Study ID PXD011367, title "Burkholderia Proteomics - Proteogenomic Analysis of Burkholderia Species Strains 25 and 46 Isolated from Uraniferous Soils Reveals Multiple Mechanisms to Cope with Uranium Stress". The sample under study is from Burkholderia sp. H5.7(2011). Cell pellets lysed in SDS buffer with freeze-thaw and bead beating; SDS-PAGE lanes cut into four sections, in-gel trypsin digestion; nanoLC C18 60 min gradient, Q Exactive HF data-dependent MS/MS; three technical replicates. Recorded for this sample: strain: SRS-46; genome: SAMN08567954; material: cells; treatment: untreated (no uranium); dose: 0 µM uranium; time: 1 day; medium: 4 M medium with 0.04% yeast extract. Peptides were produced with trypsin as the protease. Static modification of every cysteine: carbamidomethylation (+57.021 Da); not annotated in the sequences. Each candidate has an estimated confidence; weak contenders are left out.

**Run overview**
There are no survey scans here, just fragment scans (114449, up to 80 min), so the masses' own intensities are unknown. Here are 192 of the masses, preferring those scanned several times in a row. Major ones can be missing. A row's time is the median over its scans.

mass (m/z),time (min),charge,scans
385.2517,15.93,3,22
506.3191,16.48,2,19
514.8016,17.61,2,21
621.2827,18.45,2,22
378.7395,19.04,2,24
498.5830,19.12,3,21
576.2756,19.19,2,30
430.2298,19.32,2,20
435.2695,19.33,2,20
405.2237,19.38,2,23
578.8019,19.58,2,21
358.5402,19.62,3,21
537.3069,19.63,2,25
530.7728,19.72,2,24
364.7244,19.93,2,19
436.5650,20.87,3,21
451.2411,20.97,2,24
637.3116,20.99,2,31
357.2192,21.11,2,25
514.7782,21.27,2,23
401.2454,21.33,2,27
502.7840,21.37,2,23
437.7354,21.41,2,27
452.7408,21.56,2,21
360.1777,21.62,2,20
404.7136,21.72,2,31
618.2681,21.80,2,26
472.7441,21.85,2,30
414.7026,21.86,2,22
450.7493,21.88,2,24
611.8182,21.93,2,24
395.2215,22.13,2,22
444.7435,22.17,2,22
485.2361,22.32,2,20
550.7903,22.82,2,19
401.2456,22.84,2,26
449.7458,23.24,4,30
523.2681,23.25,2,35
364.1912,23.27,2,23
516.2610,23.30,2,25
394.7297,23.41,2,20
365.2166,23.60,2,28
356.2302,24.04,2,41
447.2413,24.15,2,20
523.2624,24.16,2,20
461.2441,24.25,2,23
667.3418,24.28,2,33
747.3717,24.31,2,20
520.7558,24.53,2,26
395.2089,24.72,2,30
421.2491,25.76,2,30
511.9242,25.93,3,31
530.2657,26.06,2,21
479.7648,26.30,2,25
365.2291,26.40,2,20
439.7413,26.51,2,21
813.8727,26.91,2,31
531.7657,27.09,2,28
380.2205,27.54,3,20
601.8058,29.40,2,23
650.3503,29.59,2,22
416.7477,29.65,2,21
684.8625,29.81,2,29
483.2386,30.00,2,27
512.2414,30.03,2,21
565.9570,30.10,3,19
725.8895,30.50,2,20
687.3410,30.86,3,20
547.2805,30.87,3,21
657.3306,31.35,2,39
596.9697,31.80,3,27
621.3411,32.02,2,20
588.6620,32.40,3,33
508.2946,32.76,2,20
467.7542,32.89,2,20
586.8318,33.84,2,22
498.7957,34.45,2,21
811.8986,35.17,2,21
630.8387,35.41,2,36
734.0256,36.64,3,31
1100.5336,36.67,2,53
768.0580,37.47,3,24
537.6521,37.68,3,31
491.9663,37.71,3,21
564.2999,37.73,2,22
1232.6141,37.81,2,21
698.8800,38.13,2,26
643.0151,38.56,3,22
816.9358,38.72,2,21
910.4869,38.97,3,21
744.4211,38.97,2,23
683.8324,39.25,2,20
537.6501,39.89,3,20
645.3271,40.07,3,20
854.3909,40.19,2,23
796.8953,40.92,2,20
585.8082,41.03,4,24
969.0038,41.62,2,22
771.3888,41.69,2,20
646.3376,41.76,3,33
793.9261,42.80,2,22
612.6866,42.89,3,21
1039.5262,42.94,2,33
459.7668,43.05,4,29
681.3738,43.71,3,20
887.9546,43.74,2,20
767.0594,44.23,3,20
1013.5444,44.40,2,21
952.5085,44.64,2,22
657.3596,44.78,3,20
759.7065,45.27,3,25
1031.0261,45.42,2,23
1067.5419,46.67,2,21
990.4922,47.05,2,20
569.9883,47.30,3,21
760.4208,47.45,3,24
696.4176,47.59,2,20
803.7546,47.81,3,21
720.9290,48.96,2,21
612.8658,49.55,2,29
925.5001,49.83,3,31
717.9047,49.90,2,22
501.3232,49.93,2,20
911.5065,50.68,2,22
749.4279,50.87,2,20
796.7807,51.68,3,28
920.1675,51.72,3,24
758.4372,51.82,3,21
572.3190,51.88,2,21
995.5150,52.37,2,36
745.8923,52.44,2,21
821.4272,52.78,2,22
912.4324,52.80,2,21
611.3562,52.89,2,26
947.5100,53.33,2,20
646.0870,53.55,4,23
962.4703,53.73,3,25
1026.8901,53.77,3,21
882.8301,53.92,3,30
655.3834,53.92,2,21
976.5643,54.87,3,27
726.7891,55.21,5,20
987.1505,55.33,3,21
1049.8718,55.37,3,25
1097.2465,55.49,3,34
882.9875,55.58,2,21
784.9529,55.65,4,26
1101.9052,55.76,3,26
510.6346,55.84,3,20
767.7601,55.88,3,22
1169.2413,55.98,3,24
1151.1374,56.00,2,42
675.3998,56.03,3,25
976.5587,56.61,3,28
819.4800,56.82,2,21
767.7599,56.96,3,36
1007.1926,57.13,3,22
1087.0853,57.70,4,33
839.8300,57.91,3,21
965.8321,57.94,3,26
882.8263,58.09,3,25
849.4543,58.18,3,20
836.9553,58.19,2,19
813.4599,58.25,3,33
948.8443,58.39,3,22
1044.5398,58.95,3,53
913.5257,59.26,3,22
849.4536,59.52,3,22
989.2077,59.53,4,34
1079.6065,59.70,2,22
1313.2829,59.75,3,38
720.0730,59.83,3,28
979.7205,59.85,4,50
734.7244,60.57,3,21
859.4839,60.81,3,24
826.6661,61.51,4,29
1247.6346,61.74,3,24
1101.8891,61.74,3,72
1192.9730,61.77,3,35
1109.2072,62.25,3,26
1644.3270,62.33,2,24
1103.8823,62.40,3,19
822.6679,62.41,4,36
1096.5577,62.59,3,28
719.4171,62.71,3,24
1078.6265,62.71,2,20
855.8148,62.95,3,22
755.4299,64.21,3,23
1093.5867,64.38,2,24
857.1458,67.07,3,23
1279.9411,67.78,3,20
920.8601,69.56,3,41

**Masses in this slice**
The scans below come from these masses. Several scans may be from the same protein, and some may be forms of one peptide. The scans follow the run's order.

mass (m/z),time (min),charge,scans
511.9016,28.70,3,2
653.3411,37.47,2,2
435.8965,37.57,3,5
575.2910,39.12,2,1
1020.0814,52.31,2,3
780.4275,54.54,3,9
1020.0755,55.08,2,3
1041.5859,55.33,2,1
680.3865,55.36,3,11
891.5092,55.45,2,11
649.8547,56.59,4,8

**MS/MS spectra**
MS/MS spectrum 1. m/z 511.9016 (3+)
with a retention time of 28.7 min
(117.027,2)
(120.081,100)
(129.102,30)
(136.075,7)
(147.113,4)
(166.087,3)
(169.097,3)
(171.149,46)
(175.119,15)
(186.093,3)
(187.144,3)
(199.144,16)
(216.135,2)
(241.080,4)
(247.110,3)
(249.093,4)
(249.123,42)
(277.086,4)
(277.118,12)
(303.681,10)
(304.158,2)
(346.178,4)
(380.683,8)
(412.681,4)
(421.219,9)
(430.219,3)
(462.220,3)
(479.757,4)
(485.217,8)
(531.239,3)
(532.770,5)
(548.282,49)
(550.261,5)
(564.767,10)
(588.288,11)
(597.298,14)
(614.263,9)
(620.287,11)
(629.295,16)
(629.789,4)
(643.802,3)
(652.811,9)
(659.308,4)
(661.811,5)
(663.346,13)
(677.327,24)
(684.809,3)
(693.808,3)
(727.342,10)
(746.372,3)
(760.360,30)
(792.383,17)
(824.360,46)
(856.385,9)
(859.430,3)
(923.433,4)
What each peak is: 175.119 = y1; 485.217 = y3; 614.263 = y4; 727.342 = y5; 856.385 = y6; 564.767 = y9^2+; 629.295 = y10^2+; 693.808 = y11^2+; 277.118 = b2; 421.219 = y3-64; 550.261 = y4-64; 663.346 = y5-64; 792.383 = y6-64; 532.770 = y9-64^2+; 620.287 = y10-18^2+; 661.811 = y11-64^2+; 684.809 = y11-18^2+; 249.123 = a2; 120.081 = Imm-F; 136.075 = Imm-Y
Suggested sequence: FEEGSKELEYM[+15.9949]R, high
Protein: Pyruvate dehydrogenase E1 component (aceE, A0AB74DAP9, Burkholderia ubonensis)
Likely interfering peptide: VVM[+15.9949]EPFER, charge 2, m/z 511.75; its peaks: 199.144 = b2; 304.158 = y2; 346.178 = b3; 548.282 = y4; 677.327 = y5; 824.360 = y6; 923.433 = y7

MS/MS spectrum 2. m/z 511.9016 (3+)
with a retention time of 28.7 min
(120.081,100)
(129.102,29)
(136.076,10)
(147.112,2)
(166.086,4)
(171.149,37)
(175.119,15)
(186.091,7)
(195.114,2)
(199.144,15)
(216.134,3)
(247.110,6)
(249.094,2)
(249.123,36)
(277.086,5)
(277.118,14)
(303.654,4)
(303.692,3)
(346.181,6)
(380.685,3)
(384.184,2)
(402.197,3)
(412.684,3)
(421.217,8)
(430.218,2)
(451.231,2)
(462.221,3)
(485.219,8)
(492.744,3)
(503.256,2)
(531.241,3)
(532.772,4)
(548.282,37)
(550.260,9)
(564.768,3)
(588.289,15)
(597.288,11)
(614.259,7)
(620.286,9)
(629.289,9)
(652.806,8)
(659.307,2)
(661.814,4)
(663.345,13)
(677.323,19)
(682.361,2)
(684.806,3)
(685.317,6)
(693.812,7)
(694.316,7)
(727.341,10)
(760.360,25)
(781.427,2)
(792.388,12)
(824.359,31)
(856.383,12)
Same precursor as scan 1 and at about the same time. The peaks in common include that scan's y1, y3, y4, y5, y6, y9^2+, y10^2+ and y11^2+.
What each peak is: 175.119 = y1; 485.219 = y3; 614.259 = y4; 727.341 = y5; 856.383 = y6; 492.744 = y7^2+; 564.768 = y9^2+; 629.289 = y10^2+; 693.812 = y11^2+; 277.118 = b2; 421.217 = y3-64; 550.260 = y4-64; 663.345 = y5-64; 792.388 = y6-64; 532.772 = y9-64^2+; 597.288 = y10-64^2+; 620.286 = y10-18^2+; 661.814 = y11-64^2+; 684.806 = y11-18^2+; 249.123 = a2; 216.134 = internal SK; 402.197 = internal EGSK; 120.081 = Imm-F; 136.076 = Imm-Y; 694.316 = y11^2+ iso1
Suggested sequence: FEEGSKELEYM[+15.9949]R, high
Protein: Pyruvate dehydrogenase E1 component (aceE, A0AB74DAP9, Burkholderia ubonensis)
Likely interfering peptide: VVM[+15.9949]EPFER, charge 2, m/z 511.75; its peaks: 199.144 = b2; 346.181 = b3; 451.231 = y3; 548.282 = y4; 677.323 = y5; 824.359 = y6

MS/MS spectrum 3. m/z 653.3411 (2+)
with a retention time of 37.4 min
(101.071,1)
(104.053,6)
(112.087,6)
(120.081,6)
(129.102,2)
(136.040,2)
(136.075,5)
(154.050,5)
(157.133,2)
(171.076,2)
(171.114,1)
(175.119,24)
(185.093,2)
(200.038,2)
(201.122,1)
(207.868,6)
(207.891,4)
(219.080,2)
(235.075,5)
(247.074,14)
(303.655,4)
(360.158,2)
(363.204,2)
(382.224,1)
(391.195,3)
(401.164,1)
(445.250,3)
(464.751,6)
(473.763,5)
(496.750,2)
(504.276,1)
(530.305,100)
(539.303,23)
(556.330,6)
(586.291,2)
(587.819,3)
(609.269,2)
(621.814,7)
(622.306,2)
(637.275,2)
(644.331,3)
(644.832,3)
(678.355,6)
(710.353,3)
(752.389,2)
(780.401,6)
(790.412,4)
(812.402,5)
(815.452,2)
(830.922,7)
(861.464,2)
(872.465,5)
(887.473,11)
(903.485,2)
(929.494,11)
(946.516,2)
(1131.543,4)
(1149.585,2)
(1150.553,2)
What each peak is: 175.119 = y1; 556.330 = y4; 445.250 = y7^2+; 946.516 = y8; 473.763 = y8^2+; 530.305 = y9^2+; 587.819 = y10^2+; 247.074 = b2; 360.158 = b3; 539.303 = y4-17; 815.452 = y6-17; 872.465 = y7-17; 929.494 = y8-17; 219.080 = a2; 644.331 = precursor-18^2+; 644.832 = precursor-17^2+; 171.114 = internal LG; 391.195 = internal LGGY; 101.071 = Imm-Q; 104.053 = Imm-M; 112.087 = Imm-R-17; 136.075 = Imm-Y
Suggested sequence: MDLGGYLPQRR, high
Protein: Pyruvate dehydrogenase E1 component (aceE, A0AB74DAP9, Burkholderia ubonensis)

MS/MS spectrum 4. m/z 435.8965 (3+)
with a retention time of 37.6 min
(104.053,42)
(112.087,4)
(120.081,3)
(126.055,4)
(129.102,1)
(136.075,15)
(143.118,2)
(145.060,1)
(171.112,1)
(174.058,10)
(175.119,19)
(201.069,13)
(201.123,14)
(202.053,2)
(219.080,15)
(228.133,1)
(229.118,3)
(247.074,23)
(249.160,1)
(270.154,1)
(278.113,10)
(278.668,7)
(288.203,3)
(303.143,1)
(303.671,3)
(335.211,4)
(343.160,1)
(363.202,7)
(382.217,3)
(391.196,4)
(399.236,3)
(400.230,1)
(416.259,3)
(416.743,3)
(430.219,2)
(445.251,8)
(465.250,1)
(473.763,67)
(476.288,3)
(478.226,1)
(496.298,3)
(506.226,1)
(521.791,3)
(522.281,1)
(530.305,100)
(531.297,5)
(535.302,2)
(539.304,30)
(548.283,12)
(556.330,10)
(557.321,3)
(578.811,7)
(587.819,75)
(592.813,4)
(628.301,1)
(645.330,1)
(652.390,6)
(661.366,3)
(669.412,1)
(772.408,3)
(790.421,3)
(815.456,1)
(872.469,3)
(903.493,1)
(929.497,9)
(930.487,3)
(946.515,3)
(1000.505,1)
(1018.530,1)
Same neutral mass as scan 3, at another charge and at about the same time. The peaks in common include scan 3's b2, y1, y4, y7^2+, y8, y8^2+, y9^2+ and y10^2+.
What each peak is: 175.119 = y1; 556.330 = y4; 278.668 = y4^2+; 669.412 = y5; 335.211 = y5^2+; 416.743 = y6^2+; 445.251 = y7^2+; 946.515 = y8; 473.763 = y8^2+; 530.305 = y9^2+; 587.819 = y10^2+; 247.074 = b2; 539.304 = y4-17; 270.154 = y4-17^2+; 652.390 = y5-17; 815.456 = y6-17; 872.469 = y7-17; 929.497 = y8-17; 465.250 = y8-17^2+; 521.791 = y9-17^2+; 578.811 = y10-18^2+; 219.080 = a2; 430.219 = precursor-17^3+; 143.118 = internal LG-28; 171.112 = internal LG; 201.123 = internal DL-28; 228.133 = internal LGG; 229.118 = internal DL; 278.113 = internal GGY; 343.160 = internal DLGG; 382.217 = internal PQR; 391.196 = internal LGGY; 104.053 = Imm-M; 112.087 = Imm-R-17; 136.075 = Imm-Y
Suggested sequence: MDLGGYLPQRR, high
Protein: Pyruvate dehydrogenase E1 component (aceE, A0AB74DAP9, Burkholderia ubonensis)
Likely interfering peptide: YRLDLNDQLR, charge 3, m/z 435.90; its peaks: 288.203 = y2; 416.259 = y3; 548.283 = b4; 645.330 = y5; 661.366 = b5

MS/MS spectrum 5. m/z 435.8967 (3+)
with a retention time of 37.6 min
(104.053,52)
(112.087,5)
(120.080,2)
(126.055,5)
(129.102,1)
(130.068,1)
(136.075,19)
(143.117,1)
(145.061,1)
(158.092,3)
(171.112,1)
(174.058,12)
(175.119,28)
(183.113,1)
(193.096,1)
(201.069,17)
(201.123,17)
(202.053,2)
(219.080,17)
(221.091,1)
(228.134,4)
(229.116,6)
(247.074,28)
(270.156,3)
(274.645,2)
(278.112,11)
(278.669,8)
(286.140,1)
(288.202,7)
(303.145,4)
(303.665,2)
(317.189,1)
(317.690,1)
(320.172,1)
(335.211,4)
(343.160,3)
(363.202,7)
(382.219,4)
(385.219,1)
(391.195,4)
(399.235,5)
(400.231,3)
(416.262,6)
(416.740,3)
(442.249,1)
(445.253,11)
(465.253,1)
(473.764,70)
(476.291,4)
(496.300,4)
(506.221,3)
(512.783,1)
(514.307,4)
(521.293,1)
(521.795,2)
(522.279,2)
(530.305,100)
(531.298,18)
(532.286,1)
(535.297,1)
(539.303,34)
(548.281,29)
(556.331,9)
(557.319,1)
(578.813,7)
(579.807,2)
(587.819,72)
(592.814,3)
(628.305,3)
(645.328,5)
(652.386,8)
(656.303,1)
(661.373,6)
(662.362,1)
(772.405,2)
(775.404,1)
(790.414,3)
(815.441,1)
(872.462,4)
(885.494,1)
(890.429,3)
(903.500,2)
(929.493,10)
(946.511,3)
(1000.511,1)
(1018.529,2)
The same precursor as scan 4 and at about the same time. Shared peaks include scan 4's y4^2+, y5^2+, y6^2+, y7^2+, y8, y8^2+, y9^2+ and y10^2+.
What each peak is: 175.119 = y1; 556.331 = y4; 278.669 = y4^2+; 335.211 = y5^2+; 416.740 = y6^2+; 445.253 = y7^2+; 946.511 = y8; 473.764 = y8^2+; 530.305 = y9^2+; 587.819 = y10^2+; 247.074 = b2; 158.092 = y1-17; 442.249 = y3-17; 539.303 = y4-17; 270.156 = y4-17^2+; 652.386 = y5-17; 929.493 = y8-17; 465.253 = y8-17^2+; 521.795 = y9-17^2+; 578.813 = y10-18^2+; 219.080 = a2; 143.117 = internal LG-28; 171.112 = internal LG; 193.096 = internal GY-28; 201.123 = internal DL-28; 221.091 = internal GY; 228.134 = internal LGG; 229.116 = internal DL; 278.112 = internal GGY; 286.140 = internal DLG; 343.160 = internal DLGG; 382.219 = internal PQR; 391.195 = internal LGGY; 104.053 = Imm-M; 112.087 = Imm-R-17; 136.075 = Imm-Y
Suggested sequence: MDLGGYLPQRR, high
Protein: Pyruvate dehydrogenase E1 component (aceE, A0AB74DAP9, Burkholderia ubonensis)
Likely interfering peptide: YRLDLNDQLR, charge 3, m/z 435.90; its peaks: 288.202 = y2; 320.172 = b2; 416.262 = y3; 548.281 = b4; 645.328 = y5; 775.404 = b6; 890.429 = b7

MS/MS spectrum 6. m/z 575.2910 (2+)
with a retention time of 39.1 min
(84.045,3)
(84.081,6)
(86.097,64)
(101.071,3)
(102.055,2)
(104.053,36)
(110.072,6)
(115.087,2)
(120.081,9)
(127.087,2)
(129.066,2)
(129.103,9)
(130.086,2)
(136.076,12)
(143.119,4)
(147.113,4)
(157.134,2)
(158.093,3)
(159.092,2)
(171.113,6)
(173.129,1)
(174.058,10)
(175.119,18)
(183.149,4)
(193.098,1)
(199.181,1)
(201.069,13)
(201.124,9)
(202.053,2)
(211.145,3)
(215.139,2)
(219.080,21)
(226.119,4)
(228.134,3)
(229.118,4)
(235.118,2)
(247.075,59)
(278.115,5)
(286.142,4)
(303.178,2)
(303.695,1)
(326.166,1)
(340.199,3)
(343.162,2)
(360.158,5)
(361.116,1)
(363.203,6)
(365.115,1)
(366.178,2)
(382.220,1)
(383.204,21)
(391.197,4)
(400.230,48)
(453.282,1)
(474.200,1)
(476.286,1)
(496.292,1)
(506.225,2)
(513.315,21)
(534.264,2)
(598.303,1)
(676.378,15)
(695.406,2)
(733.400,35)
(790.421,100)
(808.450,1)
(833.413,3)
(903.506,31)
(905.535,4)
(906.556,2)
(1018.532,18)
Relative to scan 3, this peptide measures about 156.10 Da lighter. The peaks in common include that scan's b2, b3 and y1. Moved by the same mass: that scan's y4 to 400.230 (y3 here), y8 to 790.421 (y7 here).
What each peak is: 175.119 = y1; 303.178 = y2; 400.230 = y3; 513.315 = y4; 676.378 = y5; 733.400 = y6; 790.421 = y7; 903.506 = y8; 1018.532 = y9; 247.075 = b2; 360.158 = b3; 474.200 = b5; 158.093 = y1-17; 382.220 = y3-18; 383.204 = y3-17; 496.292 = y4-17; 219.080 = a2; 143.119 = internal LG-28; 171.113 = internal LG; 183.149 = internal LP-28; 201.124 = internal DL-28; 211.145 = internal LP; 226.119 = internal PQ; 228.134 = internal LGG; 229.118 = internal DL; 278.115 = internal GGY; 286.142 = internal DLG; 343.162 = internal DLGG; 391.197 = internal LGGY; 84.045 = Imm-Q-17; 86.097 = Imm-L/I; 101.071 = Imm-Q; 104.053 = Imm-M; 136.076 = Imm-Y
Suggested sequence: MDLGGYLPQR, high
Protein: Pyruvate dehydrogenase E1 component (aceE, A0AB74DAP9, Burkholderia ubonensis)

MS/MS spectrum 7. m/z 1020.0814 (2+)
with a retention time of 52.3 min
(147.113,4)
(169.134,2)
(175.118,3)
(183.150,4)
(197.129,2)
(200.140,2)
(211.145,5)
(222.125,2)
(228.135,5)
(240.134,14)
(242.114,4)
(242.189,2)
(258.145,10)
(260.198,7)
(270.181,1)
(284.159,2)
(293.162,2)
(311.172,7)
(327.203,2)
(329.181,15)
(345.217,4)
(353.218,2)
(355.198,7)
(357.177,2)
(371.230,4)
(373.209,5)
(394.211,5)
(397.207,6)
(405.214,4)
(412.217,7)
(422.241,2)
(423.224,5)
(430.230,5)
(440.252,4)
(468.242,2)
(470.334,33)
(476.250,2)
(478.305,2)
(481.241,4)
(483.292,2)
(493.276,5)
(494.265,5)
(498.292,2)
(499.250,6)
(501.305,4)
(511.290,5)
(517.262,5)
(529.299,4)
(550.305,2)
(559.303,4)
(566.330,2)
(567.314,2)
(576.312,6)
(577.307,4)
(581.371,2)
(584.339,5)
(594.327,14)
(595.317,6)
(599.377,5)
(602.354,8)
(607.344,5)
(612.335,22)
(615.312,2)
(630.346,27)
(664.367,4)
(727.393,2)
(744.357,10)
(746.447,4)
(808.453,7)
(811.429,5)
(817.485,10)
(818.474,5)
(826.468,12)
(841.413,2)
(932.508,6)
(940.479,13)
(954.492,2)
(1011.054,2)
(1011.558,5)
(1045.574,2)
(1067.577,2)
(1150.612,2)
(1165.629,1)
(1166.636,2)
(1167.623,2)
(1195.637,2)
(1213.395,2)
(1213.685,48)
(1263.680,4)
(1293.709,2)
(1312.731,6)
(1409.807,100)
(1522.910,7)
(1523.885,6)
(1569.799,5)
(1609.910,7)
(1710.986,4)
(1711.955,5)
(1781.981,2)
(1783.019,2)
What each peak is: 147.113 = y1; 260.198 = y2; 470.334 = y4; 599.377 = y5; 746.447 = y6; 817.485 = y7; 932.508 = y8; 1213.685 = y11; 607.344 = y11^2+; 1409.807 = y13; 1522.910 = y14; 1609.910 = y15; 1710.986 = y16; 258.145 = b2; 329.181 = b3; 430.230 = b4; 517.262 = b5; 630.346 = b6; 727.393 = b7; 826.468 = b8; 1293.709 = b13; 1569.799 = b15; 242.189 = y2-18; 581.371 = y5-18; 550.305 = y10-17^2+; 240.134 = b2-18; 311.172 = b3-18; 412.217 = b4-18; 499.250 = b5-18; 612.335 = b6-18; 808.453 = b8-18; 602.354 = a6; 1011.558 = precursor-17^2+; 169.134 = internal PV-28; 183.150 = internal LP-28; 197.129 = internal PV; 200.140 = internal KA; 211.145 = internal LP; 373.209 = internal ATSL; 397.207 = internal PALD; 468.242 = internal PALDA; 478.305 = internal PVPAL; 615.312 = internal PALDAF
Suggested sequence: EKATSLPVPALDAFEPLLK, high
Protein: Pyruvate dehydrogenase E1 component (aceE, A0AB74DAP9, Burkholderia ubonensis)

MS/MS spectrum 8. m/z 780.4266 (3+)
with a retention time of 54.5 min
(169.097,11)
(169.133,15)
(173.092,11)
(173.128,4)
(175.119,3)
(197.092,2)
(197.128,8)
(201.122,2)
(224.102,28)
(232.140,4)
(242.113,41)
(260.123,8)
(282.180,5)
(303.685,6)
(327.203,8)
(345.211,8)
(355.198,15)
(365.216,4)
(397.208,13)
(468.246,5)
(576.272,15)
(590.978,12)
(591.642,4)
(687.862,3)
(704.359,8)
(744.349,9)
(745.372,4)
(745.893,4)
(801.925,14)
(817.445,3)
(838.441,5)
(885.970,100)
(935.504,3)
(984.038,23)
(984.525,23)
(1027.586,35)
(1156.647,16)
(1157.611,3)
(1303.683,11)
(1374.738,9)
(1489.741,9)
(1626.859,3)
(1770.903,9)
What each peak is: 175.119 = y1; 232.140 = y2; 576.272 = y6; 704.359 = y7; 817.445 = y8; 1027.586 = y10; 1156.647 = y11; 1303.683 = y12; 1374.738 = y13; 687.862 = y13^2+; 1489.741 = y14; 745.372 = y14^2+; 801.925 = y15^2+; 885.970 = y17^2+; 935.504 = y18^2+; 984.038 = y19^2+; 173.092 = b2; 260.123 = b3; 242.113 = b3-18; 355.198 = b4-18; 169.097 = internal PA; 169.133 = internal PV-28; 173.128 = internal SL-28; 197.128 = internal PV; 201.122 = internal SL; 282.180 = internal PAL; 365.216 = internal PVPA; 397.208 = internal PALD; 468.246 = internal PALDA
Suggested sequence: ATSLPVPALDAFEPLLKGTGEGR, high
Protein: Pyruvate dehydrogenase E1 component (aceE, A0AB74DAP9, Burkholderia ubonensis)

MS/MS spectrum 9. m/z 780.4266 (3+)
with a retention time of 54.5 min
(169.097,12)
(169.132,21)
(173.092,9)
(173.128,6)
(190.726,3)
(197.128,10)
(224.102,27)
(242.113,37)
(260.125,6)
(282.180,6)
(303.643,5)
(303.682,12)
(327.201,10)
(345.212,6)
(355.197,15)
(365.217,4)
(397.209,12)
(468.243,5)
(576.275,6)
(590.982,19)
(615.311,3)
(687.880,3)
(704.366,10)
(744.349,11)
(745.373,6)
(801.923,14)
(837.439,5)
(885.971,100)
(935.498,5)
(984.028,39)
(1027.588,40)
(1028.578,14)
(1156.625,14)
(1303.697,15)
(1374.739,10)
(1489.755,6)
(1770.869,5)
Same precursor as scan 8 and at about the same time. Shared peaks include that scan's y12, y13, y14, y14^2+, y15^2+, y17^2+, y18^2+ and y19^2+.
What each peak is: 576.275 = y6; 704.366 = y7; 1027.588 = y10; 1156.625 = y11; 1303.697 = y12; 1374.739 = y13; 687.880 = y13^2+; 1489.755 = y14; 745.373 = y14^2+; 801.923 = y15^2+; 837.439 = y16^2+; 885.971 = y17^2+; 935.498 = y18^2+; 984.028 = y19^2+; 173.092 = b2; 260.125 = b3; 242.113 = b3-18; 355.197 = b4-18; 169.097 = internal PA; 169.132 = internal PV-28; 197.128 = internal PV; 282.180 = internal PAL; 365.217 = internal PVPA; 397.209 = internal PALD; 468.243 = internal PALDA; 615.311 = internal PALDAF
Suggested sequence: ATSLPVPALDAFEPLLKGTGEGR, high
Protein: Pyruvate dehydrogenase E1 component (aceE, A0AB74DAP9, Burkholderia ubonensis)

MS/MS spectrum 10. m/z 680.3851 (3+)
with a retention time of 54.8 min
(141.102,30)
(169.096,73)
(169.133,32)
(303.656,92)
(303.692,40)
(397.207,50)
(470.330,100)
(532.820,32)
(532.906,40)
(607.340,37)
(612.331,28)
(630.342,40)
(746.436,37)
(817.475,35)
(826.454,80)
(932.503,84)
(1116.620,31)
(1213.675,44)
Same neutral mass as scan 7, at another charge, but 3 min later. The peaks in common include scan 7's b6, b8, y4, y6, y7, y8, y11 and y11^2+.
What each peak is: 470.330 = y4; 746.436 = y6; 817.475 = y7; 932.503 = y8; 1116.620 = y10; 1213.675 = y11; 607.340 = y11^2+; 630.342 = b6; 826.454 = b8; 612.331 = b6-18; 141.102 = internal PA-28; 169.096 = internal PA; 397.207 = internal PALD
Suggested sequence: EKATSLPVPALDAFEPLLK, fairly high
Protein: Pyruvate dehydrogenase E1 component (aceE, A0AB74DAP9, Burkholderia ubonensis)

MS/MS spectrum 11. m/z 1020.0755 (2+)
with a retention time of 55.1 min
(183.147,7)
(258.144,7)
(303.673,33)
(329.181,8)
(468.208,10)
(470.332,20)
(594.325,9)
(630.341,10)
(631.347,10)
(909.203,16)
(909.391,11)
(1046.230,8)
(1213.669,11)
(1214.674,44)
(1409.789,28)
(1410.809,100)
The same neutral mass as scan 10, at another charge and at about the same time. The peaks in common include scan 10's b6, y4 and y11.
What each peak is: 470.332 = y4; 1213.669 = y11; 1409.789 = y13; 258.144 = b2; 329.181 = b3; 630.341 = b6
Suggested sequence: EKATSLPVPALDAFEPLLK, fairly high
Protein: Pyruvate dehydrogenase E1 component (aceE, A0AB74DAP9, Burkholderia ubonensis)

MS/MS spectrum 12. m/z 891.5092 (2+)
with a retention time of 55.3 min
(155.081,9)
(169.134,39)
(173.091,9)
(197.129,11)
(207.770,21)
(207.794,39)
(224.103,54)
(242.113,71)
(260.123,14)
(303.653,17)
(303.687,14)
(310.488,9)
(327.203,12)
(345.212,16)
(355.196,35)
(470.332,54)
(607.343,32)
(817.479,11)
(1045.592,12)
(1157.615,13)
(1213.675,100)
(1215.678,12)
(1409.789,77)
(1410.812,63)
Relative to scan 10, this peptide measures about 257.13 Da lighter. The peaks in common include that scan's y4, y7, y11 and y11^2+.
What each peak is: 470.332 = y4; 817.479 = y7; 1045.592 = y9; 1213.675 = y11; 607.343 = y11^2+; 1409.789 = y13; 173.091 = b2; 260.123 = b3; 155.081 = b2-18; 242.113 = b3-18; 355.196 = b4-18; 169.134 = internal PV-28; 197.129 = internal PV
Suggested sequence: ATSLPVPALDAFEPLLK, fairly high
Protein: Pyruvate dehydrogenase E1 component (aceE, A0AB74DAP9, Burkholderia ubonensis)

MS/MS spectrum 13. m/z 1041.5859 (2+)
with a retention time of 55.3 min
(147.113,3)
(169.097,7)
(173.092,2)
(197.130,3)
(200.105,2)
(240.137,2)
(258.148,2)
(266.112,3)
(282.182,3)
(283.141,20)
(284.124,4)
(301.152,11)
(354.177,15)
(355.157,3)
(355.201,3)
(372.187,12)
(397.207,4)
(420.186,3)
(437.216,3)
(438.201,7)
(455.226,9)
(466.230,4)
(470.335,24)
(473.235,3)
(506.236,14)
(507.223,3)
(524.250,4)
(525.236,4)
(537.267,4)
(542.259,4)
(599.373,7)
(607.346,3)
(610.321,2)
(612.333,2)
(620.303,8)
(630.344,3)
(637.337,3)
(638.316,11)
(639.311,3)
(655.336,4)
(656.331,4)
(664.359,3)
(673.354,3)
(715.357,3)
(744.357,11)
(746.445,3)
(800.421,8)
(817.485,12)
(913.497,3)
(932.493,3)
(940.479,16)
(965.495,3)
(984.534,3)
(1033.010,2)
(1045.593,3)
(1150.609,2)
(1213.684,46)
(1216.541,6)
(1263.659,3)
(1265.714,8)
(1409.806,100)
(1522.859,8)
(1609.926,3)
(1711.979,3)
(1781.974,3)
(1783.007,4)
Relative to scan 7, this peptide measures about 43.01 Da heavier. Shared peaks include scan 7's y4, y5, y6, y7, y11, y11^2+, y13 and y15. Shifted by that mass: scan 7's b2 to 301.152, b3 to 372.187, b4 to 473.235, b6 to 673.354.
What each peak is: 147.113 = y1; 470.335 = y4; 599.373 = y5; 746.445 = y6; 817.485 = y7; 1045.593 = y9; 1213.684 = y11; 607.346 = y11^2+; 1409.806 = y13; 1609.926 = y15; 301.152 = b2; 372.187 = b3; 473.235 = b4; 673.354 = b6; 283.141 = b2-18; 284.124 = b2-17; 354.177 = b3-18; 355.157 = b3-17; 455.226 = b4-18; 542.259 = b5-18; 655.336 = b6-18; 656.331 = b6-17; 169.097 = internal PA; 173.092 = internal AT; 197.130 = internal PV; 282.182 = internal PAL; 397.207 = internal PALD
Suggested sequence: EK[+43.0058]ATSLPVPALDAFEPLLK, fairly high
Protein: Pyruvate dehydrogenase E1 component (aceE, A0AB74DAP9, Burkholderia ubonensis)

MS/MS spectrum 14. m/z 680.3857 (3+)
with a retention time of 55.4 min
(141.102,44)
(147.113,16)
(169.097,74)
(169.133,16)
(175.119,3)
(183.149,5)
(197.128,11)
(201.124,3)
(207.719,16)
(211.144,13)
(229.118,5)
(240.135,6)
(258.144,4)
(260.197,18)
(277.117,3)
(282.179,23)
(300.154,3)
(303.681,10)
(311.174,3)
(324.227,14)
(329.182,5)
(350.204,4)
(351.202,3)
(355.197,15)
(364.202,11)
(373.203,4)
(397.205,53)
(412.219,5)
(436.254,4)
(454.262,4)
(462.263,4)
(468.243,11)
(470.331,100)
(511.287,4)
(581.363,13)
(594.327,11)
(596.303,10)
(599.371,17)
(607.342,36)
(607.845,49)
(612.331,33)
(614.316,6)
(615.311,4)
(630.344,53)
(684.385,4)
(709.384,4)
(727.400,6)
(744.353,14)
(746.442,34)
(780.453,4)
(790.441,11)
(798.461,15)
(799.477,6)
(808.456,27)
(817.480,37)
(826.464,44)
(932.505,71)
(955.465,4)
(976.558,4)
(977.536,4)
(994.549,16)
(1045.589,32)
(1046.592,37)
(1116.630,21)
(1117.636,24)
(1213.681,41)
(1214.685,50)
The same neutral mass as scan 11, in a different charge state and at about the same time. The peaks in common include that scan's b2, b3, b6, y4 and y11.
What each peak is: 147.113 = y1; 260.197 = y2; 470.331 = y4; 599.371 = y5; 746.442 = y6; 817.480 = y7; 932.505 = y8; 1045.589 = y9; 1116.630 = y10; 1213.681 = y11; 607.342 = y11^2+; 258.144 = b2; 329.182 = b3; 630.344 = b6; 727.400 = b7; 364.202 = b7^2+; 826.464 = b8; 462.263 = b9^2+; 994.549 = b10; 581.363 = y5-18; 799.477 = y7-18; 240.135 = b2-18; 311.174 = b3-18; 412.219 = b4-18; 612.331 = b6-18; 709.384 = b7-18; 355.197 = b7-18^2+; 808.456 = b8-18; 977.536 = b10-17; 141.102 = internal PA-28; 169.097 = internal PA; 169.133 = internal PV-28; 183.149 = internal LP-28; 197.128 = internal PV; 201.124 = internal SL; 211.144 = internal LP; 229.118 = internal LD; 277.117 = internal FE; 282.179 = internal PAL; 300.154 = internal ALD; 324.227 = internal PLL; 397.205 = internal PALD; 468.243 = internal PALDA; 615.311 = internal PALDAF; 607.845 = y11^2+ iso1; 1046.592 = y9 iso1; 1117.636 = y10 iso1; 1214.685 = y11 iso1
Suggested sequence: EKATSLPVPALDAFEPLLK, high
Protein: Pyruvate dehydrogenase E1 component (aceE, A0AB74DAP9, Burkholderia ubonensis)

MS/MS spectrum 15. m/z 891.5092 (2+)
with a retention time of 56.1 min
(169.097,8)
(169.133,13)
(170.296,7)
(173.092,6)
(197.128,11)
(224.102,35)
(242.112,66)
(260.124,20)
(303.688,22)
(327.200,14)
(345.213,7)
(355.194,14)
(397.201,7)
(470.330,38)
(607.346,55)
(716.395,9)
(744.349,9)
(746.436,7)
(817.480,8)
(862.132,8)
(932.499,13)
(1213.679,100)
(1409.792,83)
Same precursor as scan 12. Shared peaks include scan 12's b2, b3, y4, y7, y11, y11^2+ and y13.
What each peak is: 470.330 = y4; 746.436 = y6; 817.480 = y7; 932.499 = y8; 1213.679 = y11; 607.346 = y11^2+; 1409.792 = y13; 173.092 = b2; 260.124 = b3; 242.112 = b3-18; 355.194 = b4-18; 169.097 = internal PA; 169.133 = internal PV-28; 197.128 = internal PV
Suggested sequence: ATSLPVPALDAFEPLLK, high
Protein: Pyruvate dehydrogenase E1 component (aceE, A0AB74DAP9, Burkholderia ubonensis)

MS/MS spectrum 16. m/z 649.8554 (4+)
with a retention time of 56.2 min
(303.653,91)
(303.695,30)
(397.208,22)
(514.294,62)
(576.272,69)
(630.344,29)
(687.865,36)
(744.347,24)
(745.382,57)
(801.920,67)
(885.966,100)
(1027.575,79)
Compared with scan 8, the neutral mass is about 257.13 Da heavier. The peaks in common include scan 8's y6, y10, y13^2+, y14^2+, y15^2+ and y17^2+.
What each peak is: 576.272 = y6; 1027.575 = y10; 514.294 = y10^2+; 687.865 = y13^2+; 745.382 = y14^2+; 801.920 = y15^2+; 885.966 = y17^2+; 630.344 = b6; 397.208 = internal PALD
Suggested sequence: EKATSLPVPALDAFEPLLKGTGEGR, fairly high
Protein: Pyruvate dehydrogenase E1 component (aceE, A0AB74DAP9, Burkholderia ubonensis)

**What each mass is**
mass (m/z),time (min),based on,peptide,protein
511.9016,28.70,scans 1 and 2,FEEGSKELEYM[+15.9949]R,aceE
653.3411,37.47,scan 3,MDLGGYLPQRR,aceE
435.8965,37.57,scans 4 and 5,MDLGGYLPQRR,aceE
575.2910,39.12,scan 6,MDLGGYLPQR,aceE
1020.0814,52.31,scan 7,EKATSLPVPALDAFEPLLK,aceE
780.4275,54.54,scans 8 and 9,ATSLPVPALDAFEPLLKGTGEGR,aceE
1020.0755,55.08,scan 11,EKATSLPVPALDAFEPLLK,aceE
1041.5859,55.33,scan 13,EK[+43.0058]ATSLPVPALDAFEPLLK,aceE
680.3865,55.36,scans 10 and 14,EKATSLPVPALDAFEPLLK,aceE
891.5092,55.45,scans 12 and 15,ATSLPVPALDAFEPLLK,aceE
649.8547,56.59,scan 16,EKATSLPVPALDAFEPLLKGTGEGR,aceE

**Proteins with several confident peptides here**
- Scans 1, 2, 3, 4, 5, 6, 7, 8, 9, 10, 11, 12, 13, 14, 15 and 16: 7 peptides of Pyruvate dehydrogenase E1 component (aceE, A0AB74DAP9, Burkholderia ubonensis). These scans cover residues 448-459 and 463-498 of its 898 residues.